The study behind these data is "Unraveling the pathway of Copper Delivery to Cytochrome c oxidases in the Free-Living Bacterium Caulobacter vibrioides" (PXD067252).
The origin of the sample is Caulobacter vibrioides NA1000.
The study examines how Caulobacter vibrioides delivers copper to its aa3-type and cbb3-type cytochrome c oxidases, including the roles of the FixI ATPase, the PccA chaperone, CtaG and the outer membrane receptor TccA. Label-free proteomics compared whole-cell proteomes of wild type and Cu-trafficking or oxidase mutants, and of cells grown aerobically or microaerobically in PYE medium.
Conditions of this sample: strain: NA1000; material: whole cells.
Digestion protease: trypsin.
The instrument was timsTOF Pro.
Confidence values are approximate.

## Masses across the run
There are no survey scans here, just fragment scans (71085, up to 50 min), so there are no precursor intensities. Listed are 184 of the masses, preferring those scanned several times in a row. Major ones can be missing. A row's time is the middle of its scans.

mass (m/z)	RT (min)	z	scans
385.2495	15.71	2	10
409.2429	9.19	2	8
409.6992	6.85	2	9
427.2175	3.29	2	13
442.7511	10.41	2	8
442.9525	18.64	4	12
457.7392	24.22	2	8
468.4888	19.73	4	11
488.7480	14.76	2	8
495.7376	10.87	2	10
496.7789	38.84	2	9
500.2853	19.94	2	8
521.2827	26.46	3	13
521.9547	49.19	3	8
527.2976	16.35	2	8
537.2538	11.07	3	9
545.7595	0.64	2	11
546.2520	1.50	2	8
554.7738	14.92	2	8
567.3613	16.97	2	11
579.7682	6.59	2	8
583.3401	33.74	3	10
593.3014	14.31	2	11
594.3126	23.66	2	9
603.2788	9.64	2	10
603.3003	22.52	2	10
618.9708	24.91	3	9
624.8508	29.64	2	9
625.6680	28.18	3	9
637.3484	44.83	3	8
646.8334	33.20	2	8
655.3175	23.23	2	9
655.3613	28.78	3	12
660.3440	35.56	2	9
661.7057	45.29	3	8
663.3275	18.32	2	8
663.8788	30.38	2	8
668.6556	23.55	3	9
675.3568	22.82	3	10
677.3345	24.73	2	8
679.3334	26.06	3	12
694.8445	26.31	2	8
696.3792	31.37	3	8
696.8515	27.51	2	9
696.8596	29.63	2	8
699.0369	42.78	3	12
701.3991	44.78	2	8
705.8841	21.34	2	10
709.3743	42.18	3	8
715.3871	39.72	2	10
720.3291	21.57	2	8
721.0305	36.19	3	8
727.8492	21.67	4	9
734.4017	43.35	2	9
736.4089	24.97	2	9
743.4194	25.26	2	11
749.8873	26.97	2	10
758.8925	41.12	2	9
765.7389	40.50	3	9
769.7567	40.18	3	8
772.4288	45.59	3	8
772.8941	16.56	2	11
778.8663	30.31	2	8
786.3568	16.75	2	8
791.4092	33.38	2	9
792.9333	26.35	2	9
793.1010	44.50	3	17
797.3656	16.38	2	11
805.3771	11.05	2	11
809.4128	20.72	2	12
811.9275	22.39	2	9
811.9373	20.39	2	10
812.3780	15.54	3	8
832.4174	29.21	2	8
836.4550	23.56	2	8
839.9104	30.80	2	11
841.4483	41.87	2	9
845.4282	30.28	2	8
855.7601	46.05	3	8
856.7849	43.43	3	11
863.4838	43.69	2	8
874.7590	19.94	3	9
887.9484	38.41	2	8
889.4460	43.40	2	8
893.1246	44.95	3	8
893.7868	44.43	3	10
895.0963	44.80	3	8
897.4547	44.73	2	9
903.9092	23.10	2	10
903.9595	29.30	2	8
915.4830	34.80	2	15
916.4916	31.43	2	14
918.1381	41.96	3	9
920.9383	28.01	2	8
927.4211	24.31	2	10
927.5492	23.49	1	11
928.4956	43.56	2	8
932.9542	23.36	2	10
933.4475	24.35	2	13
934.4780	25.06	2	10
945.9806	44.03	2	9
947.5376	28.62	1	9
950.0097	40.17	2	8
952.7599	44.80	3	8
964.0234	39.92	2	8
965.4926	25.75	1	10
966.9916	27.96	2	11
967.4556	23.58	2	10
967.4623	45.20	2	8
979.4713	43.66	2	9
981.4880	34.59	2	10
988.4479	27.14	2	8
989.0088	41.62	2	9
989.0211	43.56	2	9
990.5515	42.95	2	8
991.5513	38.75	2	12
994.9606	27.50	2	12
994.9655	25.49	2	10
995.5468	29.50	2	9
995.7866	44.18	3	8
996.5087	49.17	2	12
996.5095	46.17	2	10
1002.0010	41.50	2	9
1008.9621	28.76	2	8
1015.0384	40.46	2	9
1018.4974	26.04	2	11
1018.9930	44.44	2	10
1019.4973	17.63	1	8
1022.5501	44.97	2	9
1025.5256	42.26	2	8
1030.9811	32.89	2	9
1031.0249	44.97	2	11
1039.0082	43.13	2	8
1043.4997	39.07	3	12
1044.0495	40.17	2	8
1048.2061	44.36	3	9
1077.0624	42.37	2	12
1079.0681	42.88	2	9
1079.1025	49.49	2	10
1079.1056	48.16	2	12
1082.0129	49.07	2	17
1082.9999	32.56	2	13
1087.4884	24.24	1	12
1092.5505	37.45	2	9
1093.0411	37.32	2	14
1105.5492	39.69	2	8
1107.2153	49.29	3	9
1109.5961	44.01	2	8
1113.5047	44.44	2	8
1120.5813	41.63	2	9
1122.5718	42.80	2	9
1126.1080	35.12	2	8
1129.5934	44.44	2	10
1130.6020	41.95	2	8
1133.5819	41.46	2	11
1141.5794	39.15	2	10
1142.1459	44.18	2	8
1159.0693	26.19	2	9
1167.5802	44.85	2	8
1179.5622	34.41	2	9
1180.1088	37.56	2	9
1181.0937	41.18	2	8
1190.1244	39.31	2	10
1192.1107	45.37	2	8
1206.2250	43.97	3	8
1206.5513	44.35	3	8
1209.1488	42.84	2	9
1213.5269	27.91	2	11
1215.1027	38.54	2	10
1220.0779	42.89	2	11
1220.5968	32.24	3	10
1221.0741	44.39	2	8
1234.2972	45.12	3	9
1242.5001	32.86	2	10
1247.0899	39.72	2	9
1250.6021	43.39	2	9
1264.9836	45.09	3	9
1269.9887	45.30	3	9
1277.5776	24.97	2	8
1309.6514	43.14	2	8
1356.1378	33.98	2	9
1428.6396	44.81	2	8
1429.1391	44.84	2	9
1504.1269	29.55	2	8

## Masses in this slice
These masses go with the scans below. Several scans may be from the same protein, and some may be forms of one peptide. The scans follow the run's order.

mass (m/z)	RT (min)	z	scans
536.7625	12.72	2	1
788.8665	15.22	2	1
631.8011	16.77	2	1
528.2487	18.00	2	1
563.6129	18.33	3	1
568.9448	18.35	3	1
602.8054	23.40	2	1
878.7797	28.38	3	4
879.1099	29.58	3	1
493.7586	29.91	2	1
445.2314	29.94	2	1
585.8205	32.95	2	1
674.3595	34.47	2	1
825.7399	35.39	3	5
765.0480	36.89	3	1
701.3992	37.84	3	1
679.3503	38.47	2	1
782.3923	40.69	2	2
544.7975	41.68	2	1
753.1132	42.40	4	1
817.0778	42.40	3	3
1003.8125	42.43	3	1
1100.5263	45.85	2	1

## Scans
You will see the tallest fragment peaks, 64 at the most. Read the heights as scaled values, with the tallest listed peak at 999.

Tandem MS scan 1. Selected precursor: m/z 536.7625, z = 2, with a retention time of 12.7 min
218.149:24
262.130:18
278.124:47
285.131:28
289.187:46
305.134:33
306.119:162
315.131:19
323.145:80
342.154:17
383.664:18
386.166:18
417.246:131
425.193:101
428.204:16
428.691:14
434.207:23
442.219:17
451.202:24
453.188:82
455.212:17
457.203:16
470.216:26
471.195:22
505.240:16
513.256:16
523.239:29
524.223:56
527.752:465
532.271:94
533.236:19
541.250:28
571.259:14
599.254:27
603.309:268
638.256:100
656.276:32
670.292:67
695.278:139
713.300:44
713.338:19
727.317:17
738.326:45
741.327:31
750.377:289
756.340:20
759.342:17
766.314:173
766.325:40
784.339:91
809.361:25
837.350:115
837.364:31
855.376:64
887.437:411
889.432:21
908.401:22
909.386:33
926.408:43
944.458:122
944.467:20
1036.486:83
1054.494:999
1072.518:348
Candidate peptides:
1) QGHFADGAAAK: confident, 99%
Protein: Thiol-disulfide isomerase and thioredoxin (CCNA_00220, A0A0H3C425)
Marked peaks: 218.15 is y(2), 289.19 is y(3), 305.13 is b(3)-H2O, 306.12 is b(3)-NH3, 315.13 is internal ADGA, 323.15 is b(3), 342.15 is internal GHF, 383.66 is b(8)-H2O++, 417.25 is y(5), 442.22 is a(4), 453.19 is b(4)-NH3, 470.22 is b(4), 471.20 is internal HFAD, 513.26 is a(5), 523.24 is b(5)-H2O, 524.22 is b(5)-NH3, 527.75 is precursor-H2O++, 532.27 is y(6), 541.25 is b(5), 603.31 is y(7), 656.28 is b(6), 713.30 is b(7), 750.38 is y(8), 756.34 is a(8), 766.33 is b(8)-H2O, 784.34 is b(8), 837.36 is b(9)-H2O, 855.38 is b(9), 887.44 is y(9), 908.40 is b(10)-H2O, 909.39 is b(10)-NH3, 926.41 is b(10), 944.46 is y(10), 1072.52 is precursor

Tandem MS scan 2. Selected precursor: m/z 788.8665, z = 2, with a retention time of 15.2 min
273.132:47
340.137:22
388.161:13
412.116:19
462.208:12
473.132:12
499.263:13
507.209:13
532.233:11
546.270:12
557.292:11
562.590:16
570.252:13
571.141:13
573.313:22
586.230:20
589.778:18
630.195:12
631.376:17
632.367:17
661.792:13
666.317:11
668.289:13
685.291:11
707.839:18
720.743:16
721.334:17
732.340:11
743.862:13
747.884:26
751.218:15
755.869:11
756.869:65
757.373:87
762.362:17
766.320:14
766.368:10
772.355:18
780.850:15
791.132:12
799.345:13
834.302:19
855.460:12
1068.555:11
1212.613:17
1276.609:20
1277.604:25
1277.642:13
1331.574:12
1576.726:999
Candidate peptides:
1) HYSGNM[Oxidation]QGLQQAAR: fairly confident, 90%
Protein: Thiol-disulfide isomerase and thioredoxin (CCNA_00220, A0A0H3C425)
Marked peaks: 273.13 is a(2), 388.16 is b(3), 573.31 is y(5), 756.87 is precursor-CH4SO++, 757.37 is precursor-CH4SO++ isotope, 1068.56 is y(10)-CH4SO, 1212.61 is y(12)-CH4SO, 1276.61 is y(12), 1277.60 is y(12) isotope, 1331.57 is b(12), 1576.73 is precursor

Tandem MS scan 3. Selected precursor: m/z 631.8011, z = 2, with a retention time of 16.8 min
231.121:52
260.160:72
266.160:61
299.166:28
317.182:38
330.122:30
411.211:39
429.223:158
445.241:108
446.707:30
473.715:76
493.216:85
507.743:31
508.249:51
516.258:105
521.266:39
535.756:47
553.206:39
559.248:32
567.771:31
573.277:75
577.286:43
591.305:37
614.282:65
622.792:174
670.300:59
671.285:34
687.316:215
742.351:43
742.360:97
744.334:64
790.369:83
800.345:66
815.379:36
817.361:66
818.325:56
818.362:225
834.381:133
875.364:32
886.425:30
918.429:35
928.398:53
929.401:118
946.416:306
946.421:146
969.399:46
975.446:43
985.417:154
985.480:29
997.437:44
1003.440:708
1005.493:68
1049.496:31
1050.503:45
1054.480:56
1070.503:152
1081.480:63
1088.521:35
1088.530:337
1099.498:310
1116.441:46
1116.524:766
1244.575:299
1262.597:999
Candidate peptides:
1) KHYSGNMQGLQ: confident, 99%
Protein: Thiol-disulfide isomerase and thioredoxin (CCNA_00220, A0A0H3C425)
Marked peaks: 260.16 is y(2), 266.16 is b(2), 317.18 is y(3), 411.21 is b(3)-H2O, 429.22 is b(3), 445.24 is y(4), 473.72 is b(8)++, 493.22 is b(9)-H2O++, 516.26 is b(4), 559.25 is y(5)-NH3, 573.28 is b(5), 622.79 is precursor-H2O++, 670.30 is b(6)-NH3, 687.32 is b(6), 790.37 is a(7), 800.35 is b(7)-H2O, 817.36 is y(8)-NH3, 818.36 is b(7), 834.38 is y(8), 918.43 is a(8), 928.40 is b(8)-H2O, 929.40 is b(8)-NH3, 946.42 is b(8), 975.45 is a(9), 985.42 is b(9)-H2O, 997.44 is y(9), 1003.44 is b(9), 1088.53 is a(10), 1099.50 is b(10)-NH3, 1116.52 is b(10), 1262.60 is precursor

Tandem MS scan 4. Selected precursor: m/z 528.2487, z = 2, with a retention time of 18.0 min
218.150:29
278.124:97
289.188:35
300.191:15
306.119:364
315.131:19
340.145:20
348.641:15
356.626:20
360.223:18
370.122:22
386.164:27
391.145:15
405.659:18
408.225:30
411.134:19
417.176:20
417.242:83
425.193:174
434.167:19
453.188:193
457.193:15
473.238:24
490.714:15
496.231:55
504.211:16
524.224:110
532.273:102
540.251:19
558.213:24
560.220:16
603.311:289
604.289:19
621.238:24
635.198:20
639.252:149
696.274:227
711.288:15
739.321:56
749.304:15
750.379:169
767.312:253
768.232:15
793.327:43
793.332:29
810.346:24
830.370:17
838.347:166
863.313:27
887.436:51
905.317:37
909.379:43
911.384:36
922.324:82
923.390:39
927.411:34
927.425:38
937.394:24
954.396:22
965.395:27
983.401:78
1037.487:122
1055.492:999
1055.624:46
Compared with scan 1, the neutral mass is about 17.03 Da lighter. The peaks in common include scan 1's y(2), y(3), y(5), y(6), y(7), y(8) and y(9). Shifted by that mass: scan 1's b(3) to 306.12, b(4) to 453.19, b(5) to 524.22, b(6) to 639.25, b(7) to 696.27.
Candidate peptides:
1) [Gln->pyro-Glu]-QGHFADGAAAK: confident, 99%
Protein: Thiol-disulfide isomerase and thioredoxin (CCNA_00220, A0A0H3C425)
Marked peaks: 218.15 is y(2), 278.12 is a(3), 289.19 is y(3), 306.12 is b(3), 315.13 is internal ADGA, 348.64 is b(7)++, 360.22 is y(4), 417.24 is y(5), 425.19 is a(4), 453.19 is b(4), 496.23 is a(5), 524.22 is b(5), 532.27 is y(6), 603.31 is y(7), 621.24 is b(6)-H2O, 639.25 is b(6), 696.27 is b(7), 749.30 is b(8)-H2O, 750.38 is y(8), 767.31 is b(8), 838.35 is b(9), 887.44 is y(9), 909.38 is b(10), 927.43 is y(10)-NH3, 1055.49 is precursor

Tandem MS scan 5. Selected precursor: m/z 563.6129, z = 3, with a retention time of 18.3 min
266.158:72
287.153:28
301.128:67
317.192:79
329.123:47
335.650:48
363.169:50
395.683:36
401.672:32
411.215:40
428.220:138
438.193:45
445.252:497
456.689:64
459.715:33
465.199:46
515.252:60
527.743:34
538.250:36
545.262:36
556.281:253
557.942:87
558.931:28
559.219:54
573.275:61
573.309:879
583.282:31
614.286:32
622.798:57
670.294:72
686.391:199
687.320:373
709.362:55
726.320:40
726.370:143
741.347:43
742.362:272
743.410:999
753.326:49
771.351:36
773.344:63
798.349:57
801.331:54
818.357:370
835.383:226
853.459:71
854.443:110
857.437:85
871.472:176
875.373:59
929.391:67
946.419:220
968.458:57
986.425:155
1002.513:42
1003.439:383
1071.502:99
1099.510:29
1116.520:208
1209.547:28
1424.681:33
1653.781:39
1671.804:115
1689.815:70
Relative to scan 3, this peptide measures about 426.23 Da heavier. Shared peaks include that scan's b(2), b(5), b(6), b(7), b(8), b(9) and b(10). Moved by the same mass: that scan's y(2) to 686.39 (y(6) here), y(3) to 743.41 (y(7) here), y(4) to 871.47 (y(8) here).
Candidate peptides:
1) KHYSGNMQGLQQAAR: confident, 99%
Protein: Thiol-disulfide isomerase and thioredoxin (CCNA_00220, A0A0H3C425)
Marked peaks: 266.16 is b(2), 301.13 is internal HY, 317.19 is y(3), 335.65 is b(6)-NH3++, 411.22 is b(3)-H2O, 428.22 is y(4)-NH3, 445.25 is y(4), 465.20 is b(8)-NH3++, 556.28 is y(5)-NH3, 557.94 is precursor-NH3+++, 573.28 is b(5), 573.31 is y(5), 614.29 is b(11)-NH3++, 622.80 is b(11)++, 670.29 is b(6)-NH3, 686.39 is y(6), 687.32 is b(6), 743.41 is y(7), 801.33 is b(7)-NH3, 818.36 is b(7), 854.44 is y(8)-NH3, 871.47 is y(8), 929.39 is b(8)-NH3, 946.42 is b(8), 986.43 is b(9)-NH3, 1002.51 is y(9), 1003.44 is b(9), 1099.51 is b(10)-NH3, 1116.52 is b(10)

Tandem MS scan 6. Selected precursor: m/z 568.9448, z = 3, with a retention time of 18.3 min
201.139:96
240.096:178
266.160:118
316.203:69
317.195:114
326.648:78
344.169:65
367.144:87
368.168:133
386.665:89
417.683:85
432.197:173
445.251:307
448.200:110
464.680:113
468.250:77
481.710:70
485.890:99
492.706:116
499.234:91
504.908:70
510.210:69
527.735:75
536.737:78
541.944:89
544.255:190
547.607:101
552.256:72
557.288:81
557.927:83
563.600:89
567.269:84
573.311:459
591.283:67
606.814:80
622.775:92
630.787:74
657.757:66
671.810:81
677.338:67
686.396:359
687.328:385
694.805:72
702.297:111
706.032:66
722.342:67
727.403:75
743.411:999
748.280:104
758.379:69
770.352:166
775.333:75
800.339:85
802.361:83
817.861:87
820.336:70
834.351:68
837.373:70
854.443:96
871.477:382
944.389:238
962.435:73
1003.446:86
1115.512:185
Relative to scan 5, this peptide measures about 16.00 Da heavier. Recurring here: that scan's b(2), b(6), y(3), y(4), y(5), y(6), y(7) and y(8). Shifted by that mass, divided by the ion's charge: scan 5's b(7) to 834.35, b(11)++ to 630.79.
Candidate peptides:
1) KHYSGNM[Oxidation]QGLQQAAR: confident, 99%
Protein: Thiol-disulfide isomerase and thioredoxin (CCNA_00220, A0A0H3C425)
Marked peaks: 266.16 is b(2), 317.20 is y(3), 344.17 is b(6)++, 417.68 is b(7)++, 445.25 is y(4), 481.71 is b(8)++, 499.23 is b(4)-NH3, 573.31 is y(5), 630.79 is b(11)++, 686.40 is y(6), 687.33 is b(6), 743.41 is y(7), 834.35 is b(7), 854.44 is y(8)-NH3, 871.48 is y(8), 944.39 is b(8)-H2O, 1115.51 is b(10)-NH3

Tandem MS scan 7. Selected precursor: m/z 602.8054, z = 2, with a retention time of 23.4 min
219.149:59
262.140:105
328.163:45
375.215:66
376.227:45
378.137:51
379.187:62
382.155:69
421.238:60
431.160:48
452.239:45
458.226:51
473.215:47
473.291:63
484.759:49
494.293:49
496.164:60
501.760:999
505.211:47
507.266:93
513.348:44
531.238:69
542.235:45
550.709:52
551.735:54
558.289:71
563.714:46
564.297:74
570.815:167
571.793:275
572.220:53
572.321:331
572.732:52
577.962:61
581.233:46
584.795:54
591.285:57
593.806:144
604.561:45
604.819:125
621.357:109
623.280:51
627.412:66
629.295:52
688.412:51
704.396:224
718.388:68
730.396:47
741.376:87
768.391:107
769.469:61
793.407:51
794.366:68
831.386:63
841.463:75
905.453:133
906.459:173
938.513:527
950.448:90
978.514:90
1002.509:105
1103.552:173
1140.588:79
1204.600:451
Candidate peptides:
1) TTPHM[Oxidation]FVIDK: confident, 99%
Protein: Thiol-disulfide isomerase and thioredoxin (CCNA_00220, A0A0H3C425)
Marked peaks: 262.14 is y(2), 382.16 is internal PHM[Oxidation], 501.76 is y(8)++, 507.27 is internal M[Oxidation]FVI, 531.24 is internal HM[Oxidation]FV, 593.81 is precursor-H2O++, 621.36 is y(5), 704.40 is y(6)-CH4SO, 741.38 is internal PHM[Oxidation]FVI, 768.39 is y(6), 905.45 is y(7), 938.51 is y(8)-CH4SO, 1002.51 is y(8), 1103.55 is y(9), 1204.60 is precursor

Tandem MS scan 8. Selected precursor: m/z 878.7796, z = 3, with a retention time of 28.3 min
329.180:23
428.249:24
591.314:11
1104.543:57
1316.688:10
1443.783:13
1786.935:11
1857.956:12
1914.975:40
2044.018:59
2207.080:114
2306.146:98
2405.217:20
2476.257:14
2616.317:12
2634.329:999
Candidate peptides:
1) TGAVVYEGAIDDKPTNKVEDIQGSK: fairly confident, 90%
Protein: Thiol-disulfide isomerase and thioredoxin (CCNA_00220, A0A0H3C425)
Marked peaks: 329.18 is b(4), 428.25 is b(5), 591.31 is b(6), 1443.78 is y(13), 1857.96 is y(17), 1914.98 is y(18), 2044.02 is y(19), 2207.08 is y(20), 2306.15 is y(21), 2405.22 is y(22), 2476.26 is y(23), 2634.33 is precursor

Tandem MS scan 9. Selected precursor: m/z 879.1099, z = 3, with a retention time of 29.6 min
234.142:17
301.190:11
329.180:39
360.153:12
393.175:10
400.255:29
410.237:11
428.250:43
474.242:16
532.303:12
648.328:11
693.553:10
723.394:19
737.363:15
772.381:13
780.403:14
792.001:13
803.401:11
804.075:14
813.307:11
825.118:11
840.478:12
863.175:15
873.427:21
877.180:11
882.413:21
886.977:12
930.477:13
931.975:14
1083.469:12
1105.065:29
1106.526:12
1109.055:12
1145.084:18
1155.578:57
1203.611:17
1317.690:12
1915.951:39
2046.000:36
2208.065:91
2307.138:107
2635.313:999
Against scan 8, the neutral mass is about 0.99 Da heavier. Shared peaks include scan 8's b(4) and b(5). Shifted by that mass: that scan's y(18) to 1915.95, y(20) to 2208.07, y(21) to 2307.14.
Candidate peptides:
1) TGAVVYEGAIDDKPTN[Deamidated]KVEDIQGSK: leaning, 75%
Protein: Thiol-disulfide isomerase and thioredoxin (CCNA_00220, A0A0H3C425), if the peptide is right
Marked peaks: 234.14 is y(2), 329.18 is b(4), 400.26 is a(5), 410.24 is b(5)-H2O, 428.25 is b(5), 532.30 is y(5), 780.40 is y(14)++, 873.43 is precursor-NH3+++, 930.48 is b(18)++, 1109.06 is b(21)++, 1145.08 is y(21)-H2O++, 1203.61 is y(22)++, 1915.95 is y(18), 2208.07 is y(20), 2307.14 is y(21), 2635.31 is precursor

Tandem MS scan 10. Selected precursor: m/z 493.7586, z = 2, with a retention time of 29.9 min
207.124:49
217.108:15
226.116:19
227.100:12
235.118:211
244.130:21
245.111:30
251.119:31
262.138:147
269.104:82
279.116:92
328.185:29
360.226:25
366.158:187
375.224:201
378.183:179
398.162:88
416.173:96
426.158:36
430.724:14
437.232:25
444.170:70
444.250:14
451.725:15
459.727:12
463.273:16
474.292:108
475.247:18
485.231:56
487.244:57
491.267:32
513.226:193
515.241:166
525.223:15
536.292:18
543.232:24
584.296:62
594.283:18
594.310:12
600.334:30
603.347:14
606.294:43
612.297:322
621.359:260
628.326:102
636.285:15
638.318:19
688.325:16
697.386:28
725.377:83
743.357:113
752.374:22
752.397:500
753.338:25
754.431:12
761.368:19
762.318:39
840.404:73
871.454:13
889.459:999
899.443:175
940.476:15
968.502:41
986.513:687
Candidate peptides:
1) PHMFVIDK: confident, 99%
Protein: Thiol-disulfide isomerase and thioredoxin (CCNA_00220, A0A0H3C425)
Marked peaks: 207.12 is a(2), 217.11 is b(2)-H2O, 235.12 is b(2), 244.13 is y(2)-H2O, 245.11 is y(2)-NH3, 251.12 is internal MF-CO, 262.14 is y(2), 269.10 is internal HM, 279.12 is internal MF, 328.19 is internal VID, 360.23 is internal FVI, 366.16 is b(3), 375.22 is y(3), 378.18 is internal MFV, 416.17 is internal HMF, 474.29 is y(4), 485.23 is a(4), 491.27 is internal MFVI, 513.23 is b(4), 515.24 is internal HMFV, 584.30 is a(5), 594.28 is b(5)-H2O, 603.35 is y(5)-H2O, 612.30 is b(5), 621.36 is y(5), 697.39 is a(6), 725.38 is b(6), 752.40 is y(6), 840.40 is b(7), 871.45 is y(7)-H2O, 889.46 is y(7), 986.51 is precursor

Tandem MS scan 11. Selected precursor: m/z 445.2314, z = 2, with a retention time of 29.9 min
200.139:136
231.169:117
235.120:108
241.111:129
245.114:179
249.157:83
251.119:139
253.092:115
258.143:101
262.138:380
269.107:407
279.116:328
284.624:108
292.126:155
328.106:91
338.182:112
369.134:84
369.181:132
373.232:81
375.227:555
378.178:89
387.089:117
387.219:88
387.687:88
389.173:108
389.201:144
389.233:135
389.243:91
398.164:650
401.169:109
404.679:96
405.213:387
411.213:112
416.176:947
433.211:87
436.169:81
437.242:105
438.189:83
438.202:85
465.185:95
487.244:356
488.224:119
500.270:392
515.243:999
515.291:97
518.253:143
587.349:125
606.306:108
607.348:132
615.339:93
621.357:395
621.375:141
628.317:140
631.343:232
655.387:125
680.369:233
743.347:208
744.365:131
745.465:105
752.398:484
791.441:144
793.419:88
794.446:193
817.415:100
Compared with scan 10, this peptide measures about 97.05 Da lighter. Recurring here: scan 10's y(2), y(3), y(5) and y(6). Moved by the same mass: that scan's b(3) to 269.11 (b(2) here), b(4) to 416.18 (b(3) here), b(5) to 515.24 (b(4) here), b(6) to 628.32 (b(5) here), b(7) to 743.35 (b(6) here).
Candidate peptides:
1) HMFVIDK: confident, 98%
Protein: Thiol-disulfide isomerase and thioredoxin (CCNA_00220, A0A0H3C425)
Marked peaks: 241.11 is a(2), 245.11 is y(2)-NH3, 251.12 is internal MF-CO, 262.14 is y(2), 269.11 is b(2), 279.12 is internal MF, 375.23 is y(3), 398.16 is b(3)-H2O, 416.18 is b(3), 487.24 is a(4), 515.24 is b(4), 621.36 is y(5), 628.32 is b(5), 743.35 is b(6), 752.40 is y(6)

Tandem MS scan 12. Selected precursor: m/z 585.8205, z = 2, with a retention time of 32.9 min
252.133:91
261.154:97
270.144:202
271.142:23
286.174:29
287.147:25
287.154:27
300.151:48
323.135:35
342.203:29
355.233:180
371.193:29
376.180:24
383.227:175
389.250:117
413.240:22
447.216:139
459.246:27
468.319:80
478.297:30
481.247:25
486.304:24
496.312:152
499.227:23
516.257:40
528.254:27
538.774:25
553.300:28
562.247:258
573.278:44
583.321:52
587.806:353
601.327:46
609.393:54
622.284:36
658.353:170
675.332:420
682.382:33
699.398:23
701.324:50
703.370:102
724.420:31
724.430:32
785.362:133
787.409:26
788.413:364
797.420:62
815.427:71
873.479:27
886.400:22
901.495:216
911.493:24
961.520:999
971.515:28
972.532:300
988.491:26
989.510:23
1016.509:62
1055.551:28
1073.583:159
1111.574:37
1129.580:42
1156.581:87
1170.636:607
Candidate peptides:
1) PTALLLDADNK: confident, 99%
Protein: Thiol-disulfide isomerase and thioredoxin (CCNA_00220, A0A0H3C425)
Marked peaks: 252.13 is b(3)-H2O, 261.15 is y(2), 270.14 is b(3), 286.17 is internal TAL, 342.20 is internal LLD, 355.23 is a(4), 376.18 is y(3), 383.23 is b(4), 413.24 is internal LLDA, 447.22 is y(4), 468.32 is a(5), 478.30 is b(5)-H2O, 496.31 is b(5), 562.25 is y(5), 609.39 is b(6), 675.33 is y(6), 724.42 is b(7), 788.41 is y(7), 901.50 is y(8), 972.53 is y(9), 1073.58 is y(10), 1170.64 is precursor

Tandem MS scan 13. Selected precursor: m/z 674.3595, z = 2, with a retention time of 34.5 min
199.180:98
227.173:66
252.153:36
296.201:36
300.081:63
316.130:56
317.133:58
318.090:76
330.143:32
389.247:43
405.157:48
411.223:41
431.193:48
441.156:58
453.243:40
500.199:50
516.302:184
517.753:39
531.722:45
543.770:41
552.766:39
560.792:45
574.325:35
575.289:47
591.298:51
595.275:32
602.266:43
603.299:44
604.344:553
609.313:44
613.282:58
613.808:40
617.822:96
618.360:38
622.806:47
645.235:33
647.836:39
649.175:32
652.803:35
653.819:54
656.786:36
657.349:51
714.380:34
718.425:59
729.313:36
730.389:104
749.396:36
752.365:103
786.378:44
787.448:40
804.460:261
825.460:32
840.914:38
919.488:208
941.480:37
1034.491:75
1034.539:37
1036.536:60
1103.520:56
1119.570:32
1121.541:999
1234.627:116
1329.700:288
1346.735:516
Candidate peptides:
1) LLSDDSLSQTLR: confident, 99%
Protein: DNA mismatch repair protein MutS (mutS, Q9AC54)
Marked peaks: 199.18 is a(2), 227.17 is b(2), 296.20 is b(3)-H2O, 300.08 is internal SDD-H2O, 318.09 is internal SDD, 389.25 is y(3), 411.22 is b(4)-H2O, 517.75 is y(9)++, 552.77 is y(10)-NH3++, 604.34 is y(5), 609.31 is y(11)-NH3++, 613.28 is b(6)-H2O, 617.82 is y(11)++, 804.46 is y(7), 919.49 is y(8), 1034.49 is y(9), 1103.52 is y(10)-H2O, 1121.54 is y(10), 1234.63 is y(11)

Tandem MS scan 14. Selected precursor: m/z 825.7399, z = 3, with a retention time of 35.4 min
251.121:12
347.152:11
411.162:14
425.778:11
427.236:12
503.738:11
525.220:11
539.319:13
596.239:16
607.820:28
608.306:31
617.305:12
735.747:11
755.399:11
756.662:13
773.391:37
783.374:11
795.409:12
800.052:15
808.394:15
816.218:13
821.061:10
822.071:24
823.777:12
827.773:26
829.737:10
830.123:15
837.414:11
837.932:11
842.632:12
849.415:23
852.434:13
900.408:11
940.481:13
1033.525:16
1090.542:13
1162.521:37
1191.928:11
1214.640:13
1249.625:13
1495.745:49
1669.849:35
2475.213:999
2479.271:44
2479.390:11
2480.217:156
Candidate peptides:
1) GTHN[Deamidated]GQPIPMAGVPQHAAEAYLSK: fairly confident, 85%
Protein: DNA mismatch repair protein MutS (mutS, Q9AC54)
Marked peaks: 347.15 is b(7)++, 411.16 is b(4), 596.24 is b(6), 607.82 is y(11)++, 852.43 is y(8), 940.48 is y(18)++, 1090.54 is y(21)++, 1162.52 is b(12), 1214.64 is y(11), 1669.85 is y(16), 2475.21 is precursor

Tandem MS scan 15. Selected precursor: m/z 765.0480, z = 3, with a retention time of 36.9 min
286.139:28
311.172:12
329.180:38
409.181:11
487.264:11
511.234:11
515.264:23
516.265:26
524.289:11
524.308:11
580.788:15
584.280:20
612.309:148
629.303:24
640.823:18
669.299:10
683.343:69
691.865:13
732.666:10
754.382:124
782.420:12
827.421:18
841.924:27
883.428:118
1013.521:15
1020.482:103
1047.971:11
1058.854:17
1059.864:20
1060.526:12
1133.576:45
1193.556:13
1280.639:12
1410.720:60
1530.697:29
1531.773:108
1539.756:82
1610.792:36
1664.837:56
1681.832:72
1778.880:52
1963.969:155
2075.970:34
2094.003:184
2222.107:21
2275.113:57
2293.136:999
Candidate peptides:
1) AKEWNGDLVFLHEAAPGPADR: confident, 99%
Protein: DNA mismatch repair protein MutS (mutS, Q9AC54)
Marked peaks: 286.14 is internal GDL, 311.17 is b(3)-H2O, 329.18 is b(3), 409.18 is internal HEAA, 487.26 is a(4), 515.26 is b(4), 580.79 is b(10)++, 612.31 is y(6), 629.30 is b(5), 640.82 is y(12)++, 669.30 is b(6)-NH3, 683.34 is y(7), 754.38 is y(8), 883.43 is y(9), 1020.48 is y(10), 1133.58 is y(11), 1280.64 is y(12), 1410.72 is b(12), 1539.76 is b(13), 1610.79 is b(14), 1664.84 is y(16), 1681.83 is b(15), 1778.88 is b(16), 2075.97 is y(19)-H2O, 2094.00 is y(19), 2222.11 is y(20), 2293.14 is precursor

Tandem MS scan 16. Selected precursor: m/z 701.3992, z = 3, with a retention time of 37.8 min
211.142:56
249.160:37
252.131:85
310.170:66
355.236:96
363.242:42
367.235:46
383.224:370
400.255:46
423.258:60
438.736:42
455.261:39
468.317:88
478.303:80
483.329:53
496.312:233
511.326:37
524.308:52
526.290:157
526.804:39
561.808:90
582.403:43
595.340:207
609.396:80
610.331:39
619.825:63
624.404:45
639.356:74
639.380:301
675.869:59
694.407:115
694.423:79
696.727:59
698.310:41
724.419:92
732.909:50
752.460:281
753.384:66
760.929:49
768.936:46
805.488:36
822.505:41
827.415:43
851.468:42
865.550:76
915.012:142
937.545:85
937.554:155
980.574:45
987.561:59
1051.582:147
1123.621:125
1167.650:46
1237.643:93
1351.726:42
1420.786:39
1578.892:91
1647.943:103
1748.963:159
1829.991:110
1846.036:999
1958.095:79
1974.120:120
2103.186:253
Candidate peptides:
1) GAKPTALLLDADNKVATLYK: confident, 99%
Protein: Thiol-disulfide isomerase and thioredoxin (CCNA_00220, A0A0H3C425)
Marked peaks: 310.17 is y(2), 383.22 is internal PTAL, 400.26 is internal KVAT, 423.26 is y(3), 455.26 is b(5), 496.31 is internal PTALL, 524.31 is y(4), 526.29 is b(6), 561.81 is y(10)++, 595.34 is y(5), 609.40 is internal PTALLL, 610.33 is y(11)-H2O++, 639.38 is b(7), 675.87 is y(12)++, 694.41 is y(6), 752.46 is b(8), 805.49 is y(7)-NH3, 822.51 is y(7), 865.55 is b(9), 915.01 is y(17)-NH3++, 980.57 is b(10), 987.56 is y(18)++, 1051.58 is y(9), 1237.64 is y(11), 1578.89 is b(16), 1647.94 is y(15), 1748.96 is y(16), 1846.04 is y(17), 1974.12 is y(18)

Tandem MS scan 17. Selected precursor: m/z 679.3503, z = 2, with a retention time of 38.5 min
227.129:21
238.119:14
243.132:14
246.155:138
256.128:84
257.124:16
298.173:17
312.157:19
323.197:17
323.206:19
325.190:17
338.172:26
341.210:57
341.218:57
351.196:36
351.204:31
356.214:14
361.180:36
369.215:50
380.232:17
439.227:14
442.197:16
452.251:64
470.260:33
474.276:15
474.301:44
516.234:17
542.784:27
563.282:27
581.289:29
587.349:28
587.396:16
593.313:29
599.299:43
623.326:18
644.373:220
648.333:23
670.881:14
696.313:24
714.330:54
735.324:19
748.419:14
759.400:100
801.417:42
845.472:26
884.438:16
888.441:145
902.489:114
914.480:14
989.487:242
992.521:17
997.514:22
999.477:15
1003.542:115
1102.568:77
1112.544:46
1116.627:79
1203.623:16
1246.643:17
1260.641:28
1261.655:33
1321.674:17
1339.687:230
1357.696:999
Candidate peptides:
1) PGTLTEDGLLDAR: confident, 99%
Protein: DNA mismatch repair protein MutS (mutS, Q9AC54)
Marked peaks: 238.12 is b(3)-H2O, 246.16 is y(2), 256.13 is b(3), 341.22 is a(4), 351.20 is b(4)-H2O, 361.18 is y(3), 369.22 is b(4), 452.25 is b(5)-H2O, 470.26 is b(5), 474.28 is y(4), 542.78 is y(10)-H2O++, 581.29 is b(6)-H2O, 587.35 is y(5), 593.31 is y(11)-H2O++, 599.30 is b(6), 644.37 is y(6), 696.31 is b(7)-H2O, 714.33 is b(7), 759.40 is y(7), 884.44 is b(9), 888.44 is y(8), 989.49 is y(9), 997.51 is b(10), 1102.57 is y(10), 1112.54 is b(11), 1203.62 is y(11), 1260.64 is y(12), 1261.66 is y(12) isotope, 1357.70 is precursor

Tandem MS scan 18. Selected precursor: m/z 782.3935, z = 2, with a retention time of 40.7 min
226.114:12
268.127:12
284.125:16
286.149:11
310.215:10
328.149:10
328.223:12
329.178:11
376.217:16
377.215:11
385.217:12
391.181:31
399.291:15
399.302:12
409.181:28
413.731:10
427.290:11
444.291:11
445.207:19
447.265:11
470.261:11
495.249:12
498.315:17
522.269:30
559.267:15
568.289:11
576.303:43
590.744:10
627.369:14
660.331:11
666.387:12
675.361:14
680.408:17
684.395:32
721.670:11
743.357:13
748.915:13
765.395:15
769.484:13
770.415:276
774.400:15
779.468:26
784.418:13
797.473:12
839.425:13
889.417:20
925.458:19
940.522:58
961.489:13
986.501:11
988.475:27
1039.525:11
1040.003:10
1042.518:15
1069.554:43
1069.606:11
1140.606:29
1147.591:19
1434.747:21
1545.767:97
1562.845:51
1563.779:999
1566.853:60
Candidate peptides:
1) HN[Deamidated]GVLGYFVEATAGK: leaning, 70%
Protein: DNA mismatch repair protein MutS (mutS, Q9AC54), if the peptide is right
Marked peaks: 329.18 is y(7)-H2O++, 376.22 is y(4), 409.18 is b(4), 445.21 is b(8)++, 447.27 is y(5), 522.27 is b(5), 559.27 is b(10)++, 576.30 is y(6), 675.36 is y(7), 889.42 is b(8), 988.48 is b(9), 1042.52 is y(10), 1563.78 is precursor

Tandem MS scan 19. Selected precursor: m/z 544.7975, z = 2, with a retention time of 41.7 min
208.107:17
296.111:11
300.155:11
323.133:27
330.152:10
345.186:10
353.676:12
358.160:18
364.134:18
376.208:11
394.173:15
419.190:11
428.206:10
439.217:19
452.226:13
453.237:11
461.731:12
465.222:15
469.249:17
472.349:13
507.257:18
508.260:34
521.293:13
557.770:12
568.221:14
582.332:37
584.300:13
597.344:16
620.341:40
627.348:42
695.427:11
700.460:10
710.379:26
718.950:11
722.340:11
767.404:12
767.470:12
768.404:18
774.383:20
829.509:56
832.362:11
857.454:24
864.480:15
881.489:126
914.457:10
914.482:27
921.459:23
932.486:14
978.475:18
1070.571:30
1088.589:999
Candidate peptides: no peptide assigned

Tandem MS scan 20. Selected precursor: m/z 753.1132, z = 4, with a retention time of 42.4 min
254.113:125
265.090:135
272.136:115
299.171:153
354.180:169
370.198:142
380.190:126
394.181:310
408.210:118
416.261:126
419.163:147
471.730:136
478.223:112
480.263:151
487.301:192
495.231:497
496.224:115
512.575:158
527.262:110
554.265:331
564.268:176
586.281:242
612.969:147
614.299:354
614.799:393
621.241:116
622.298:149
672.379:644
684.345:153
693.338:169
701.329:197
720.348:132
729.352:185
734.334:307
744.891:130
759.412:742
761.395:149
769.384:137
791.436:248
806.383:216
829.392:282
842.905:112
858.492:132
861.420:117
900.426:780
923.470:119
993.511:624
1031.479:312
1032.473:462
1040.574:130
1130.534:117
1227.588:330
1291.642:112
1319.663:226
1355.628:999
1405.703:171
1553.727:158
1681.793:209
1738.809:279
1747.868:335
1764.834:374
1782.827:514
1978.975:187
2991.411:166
Candidate peptides:
1) NAHATPTPAHEIDPTGATPVMAQFFEMK: confident, 99%
Protein: DNA mismatch repair protein MutS (mutS, Q9AC54)
Marked peaks: 380.19 is internal HEI, 394.18 is b(4), 495.23 is b(5), 527.26 is internal PVMAQ, 554.27 is y(4), 564.27 is b(11)++, 614.30 is y(10)++, 614.80 is y(10)++ isotope, 693.34 is b(7), 701.33 is y(5), 720.35 is y(13)-NH3++, 829.39 is y(6), 861.42 is b(9), 900.43 is y(7), 1031.48 is y(8), 1130.53 is y(9), 1227.59 is y(10), 1355.63 is b(13), 1553.73 is b(15), 1681.79 is b(17), 1764.83 is b(18)-H2O, 1782.83 is b(18), 1978.98 is b(20)
Likely co-fragmented peptide: LGQFDVVVTVEGSGLSGQAGAIR [z=3] - 299.17 is b(3), 416.26 is y(4), 487.30 is y(5), 672.38 is y(7), 759.41 is y(8)

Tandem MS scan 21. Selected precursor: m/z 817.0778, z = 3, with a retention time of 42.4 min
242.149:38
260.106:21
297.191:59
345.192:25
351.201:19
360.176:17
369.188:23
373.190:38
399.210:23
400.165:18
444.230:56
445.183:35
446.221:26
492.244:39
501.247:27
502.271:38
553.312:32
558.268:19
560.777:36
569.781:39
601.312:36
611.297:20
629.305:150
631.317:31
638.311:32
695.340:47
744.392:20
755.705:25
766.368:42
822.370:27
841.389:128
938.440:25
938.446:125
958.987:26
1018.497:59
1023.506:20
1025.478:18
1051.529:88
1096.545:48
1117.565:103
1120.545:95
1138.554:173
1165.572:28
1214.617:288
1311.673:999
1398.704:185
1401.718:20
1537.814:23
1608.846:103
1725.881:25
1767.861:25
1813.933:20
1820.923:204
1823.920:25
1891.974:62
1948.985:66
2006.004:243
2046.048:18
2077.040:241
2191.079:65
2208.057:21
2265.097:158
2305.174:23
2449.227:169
Candidate peptides:
1) LAGMAGGAPDPLSPPPFELEHAFK: confident, 99%
Protein: DNA mismatch repair protein MutS (mutS, Q9AC54)
Marked peaks: 242.15 is b(3), 260.11 is internal AGM, 345.19 is a(4), 373.19 is b(4), 444.23 is b(5), 501.25 is b(6), 502.27 is y(4), 558.27 is b(7), 601.31 is a(8), 611.30 is b(8)-H2O, 629.31 is b(8), 631.32 is y(5), 744.39 is y(6), 755.71 is y(22)+++, 841.39 is b(10), 938.44 is b(11), 1051.53 is b(12), 1117.57 is y(9), 1120.55 is b(13)-H2O, 1138.55 is b(13), 1214.62 is y(10), 1311.67 is y(11), 1398.70 is y(12), 1608.85 is y(14), 1820.92 is y(16), 1891.97 is y(17), 1948.99 is y(18), 2006.00 is y(19), 2077.04 is y(20), 2191.08 is y(21)-NH3, 2208.06 is y(21), 2265.10 is y(22), 2449.23 is precursor

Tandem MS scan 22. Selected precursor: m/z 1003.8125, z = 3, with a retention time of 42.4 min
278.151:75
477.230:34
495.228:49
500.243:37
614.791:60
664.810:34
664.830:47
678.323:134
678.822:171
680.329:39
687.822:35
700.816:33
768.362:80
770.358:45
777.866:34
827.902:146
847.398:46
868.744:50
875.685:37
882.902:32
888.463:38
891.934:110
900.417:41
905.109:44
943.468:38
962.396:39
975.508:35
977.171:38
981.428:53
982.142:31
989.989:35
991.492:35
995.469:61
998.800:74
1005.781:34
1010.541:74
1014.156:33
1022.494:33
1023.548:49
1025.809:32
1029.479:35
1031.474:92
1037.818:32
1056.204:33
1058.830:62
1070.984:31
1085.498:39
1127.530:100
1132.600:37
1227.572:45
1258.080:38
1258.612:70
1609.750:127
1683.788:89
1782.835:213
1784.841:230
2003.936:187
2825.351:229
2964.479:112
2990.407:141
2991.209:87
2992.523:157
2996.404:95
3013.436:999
The same neutral mass as scan 20, at another charge and at about the same time. Shared peaks include that scan's b(5), b(18), y(7), y(8) and y(10).
Candidate peptides:
1) NAHATPTPAHEIDPTGATPVMAQFFEMK: fairly confident, 90%
Protein: DNA mismatch repair protein MutS (mutS, Q9AC54)
Marked peaks: 278.15 is y(2), 477.23 is b(5)-H2O, 495.23 is b(5), 664.83 is y(11)++, 678.32 is b(13)++, 678.82 is b(13)++ isotope, 768.36 is b(15)-H2O++, 770.36 is y(14)-H2O++, 827.90 is y(15)++, 882.90 is b(18)-H2O++, 891.93 is b(18)++, 900.42 is y(7), 989.99 is b(20)++, 1031.47 is y(8), 1127.53 is b(11), 1227.57 is y(10), 1258.08 is y(23)++, 1782.84 is b(18)

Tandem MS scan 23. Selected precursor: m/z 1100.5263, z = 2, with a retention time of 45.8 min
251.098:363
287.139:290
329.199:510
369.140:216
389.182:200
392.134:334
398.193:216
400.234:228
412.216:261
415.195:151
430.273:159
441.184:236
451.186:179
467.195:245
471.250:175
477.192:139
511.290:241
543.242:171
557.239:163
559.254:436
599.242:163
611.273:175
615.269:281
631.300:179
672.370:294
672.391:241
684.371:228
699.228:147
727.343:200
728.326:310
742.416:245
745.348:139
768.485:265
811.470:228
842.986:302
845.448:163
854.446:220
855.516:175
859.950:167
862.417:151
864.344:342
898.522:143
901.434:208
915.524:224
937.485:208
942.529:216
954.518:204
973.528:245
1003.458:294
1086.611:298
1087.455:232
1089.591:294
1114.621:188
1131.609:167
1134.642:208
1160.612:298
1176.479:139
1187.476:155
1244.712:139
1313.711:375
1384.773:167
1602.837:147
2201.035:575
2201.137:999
Candidate peptides:
1) STFMMEMVETASILTQAGPR: fairly confident, 90%
Protein: DNA mismatch repair protein MutS (mutS, Q9AC54)
Marked peaks: 329.20 is y(3), 400.23 is y(4), 467.20 is b(4), 742.42 is y(7), 855.52 is y(8), 942.53 is y(9), 1114.62 is y(11), 1187.48 is b(10), 1602.84 is y(15)

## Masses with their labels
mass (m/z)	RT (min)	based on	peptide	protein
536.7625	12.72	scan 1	QGHFADGAAAK	Thiol-disulfide isomerase and thioredoxin (A0A0H3C425)
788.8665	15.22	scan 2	HYSGNM[Oxidation]QGLQQAAR	Thiol-disulfide isomerase and thioredoxin (A0A0H3C425)
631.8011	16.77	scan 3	KHYSGNMQGLQ	Thiol-disulfide isomerase and thioredoxin (A0A0H3C425)
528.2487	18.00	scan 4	[Gln->pyro-Glu]-QGHFADGAAAK	Thiol-disulfide isomerase and thioredoxin (A0A0H3C425)
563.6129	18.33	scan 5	KHYSGNMQGLQQAAR	Thiol-disulfide isomerase and thioredoxin (A0A0H3C425)
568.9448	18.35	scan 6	KHYSGNM[Oxidation]QGLQQAAR	Thiol-disulfide isomerase and thioredoxin (A0A0H3C425)
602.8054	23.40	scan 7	TTPHM[Oxidation]FVIDK	Thiol-disulfide isomerase and thioredoxin (A0A0H3C425)
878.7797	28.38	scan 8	TGAVVYEGAIDDKPTNKVEDIQGSK	Thiol-disulfide isomerase and thioredoxin (A0A0H3C425)
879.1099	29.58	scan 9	TGAVVYEGAIDDKPTN[Deamidated]KVEDIQGSK (uncertain)	Thiol-disulfide isomerase and thioredoxin (A0A0H3C425), if the peptide is right
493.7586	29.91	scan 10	PHMFVIDK	Thiol-disulfide isomerase and thioredoxin (A0A0H3C425)
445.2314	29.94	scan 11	HMFVIDK	Thiol-disulfide isomerase and thioredoxin (A0A0H3C425)
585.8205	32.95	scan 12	PTALLLDADNK	Thiol-disulfide isomerase and thioredoxin (A0A0H3C425)
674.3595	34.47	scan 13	LLSDDSLSQTLR	mutS
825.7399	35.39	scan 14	GTHN[Deamidated]GQPIPMAGVPQHAAEAYLSK	mutS
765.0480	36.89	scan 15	AKEWNGDLVFLHEAAPGPADR	mutS
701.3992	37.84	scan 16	GAKPTALLLDADNKVATLYK	Thiol-disulfide isomerase and thioredoxin (A0A0H3C425)
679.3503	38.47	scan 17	PGTLTEDGLLDAR	mutS
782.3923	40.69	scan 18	HN[Deamidated]GVLGYFVEATAGK (uncertain)	mutS, if the peptide is right
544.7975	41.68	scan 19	unknown	-
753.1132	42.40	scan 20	NAHATPTPAHEIDPTGATPVMAQFFEMK	mutS
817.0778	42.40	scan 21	LAGMAGGAPDPLSPPPFELEHAFK	mutS
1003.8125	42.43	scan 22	NAHATPTPAHEIDPTGATPVMAQFFEMK	mutS
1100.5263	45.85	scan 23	STFMMEMVETASILTQAGPR	mutS

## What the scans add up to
- Scans 1, 2, 3, 4, 5, 6, 7, 8, 10, 11, 12 and 16: 10 peptides of Thiol-disulfide isomerase and thioredoxin (CCNA_00220, A0A0H3C425). These scans cover residues 64-78, 95-105, 112-131 and 134-168 of its 201 residues. Scan 9 may belong here too.
- Scans 13, 14, 15, 17, 20, 21, 22 and 23: 7 peptides of DNA mismatch repair protein MutS (mutS, Q9AC54). These scans cover residues 2-29, 67-90, 129-141, 196-207, 397-420, 709-728 and 790-810 of its 903 residues. Scan 18 may belong here too.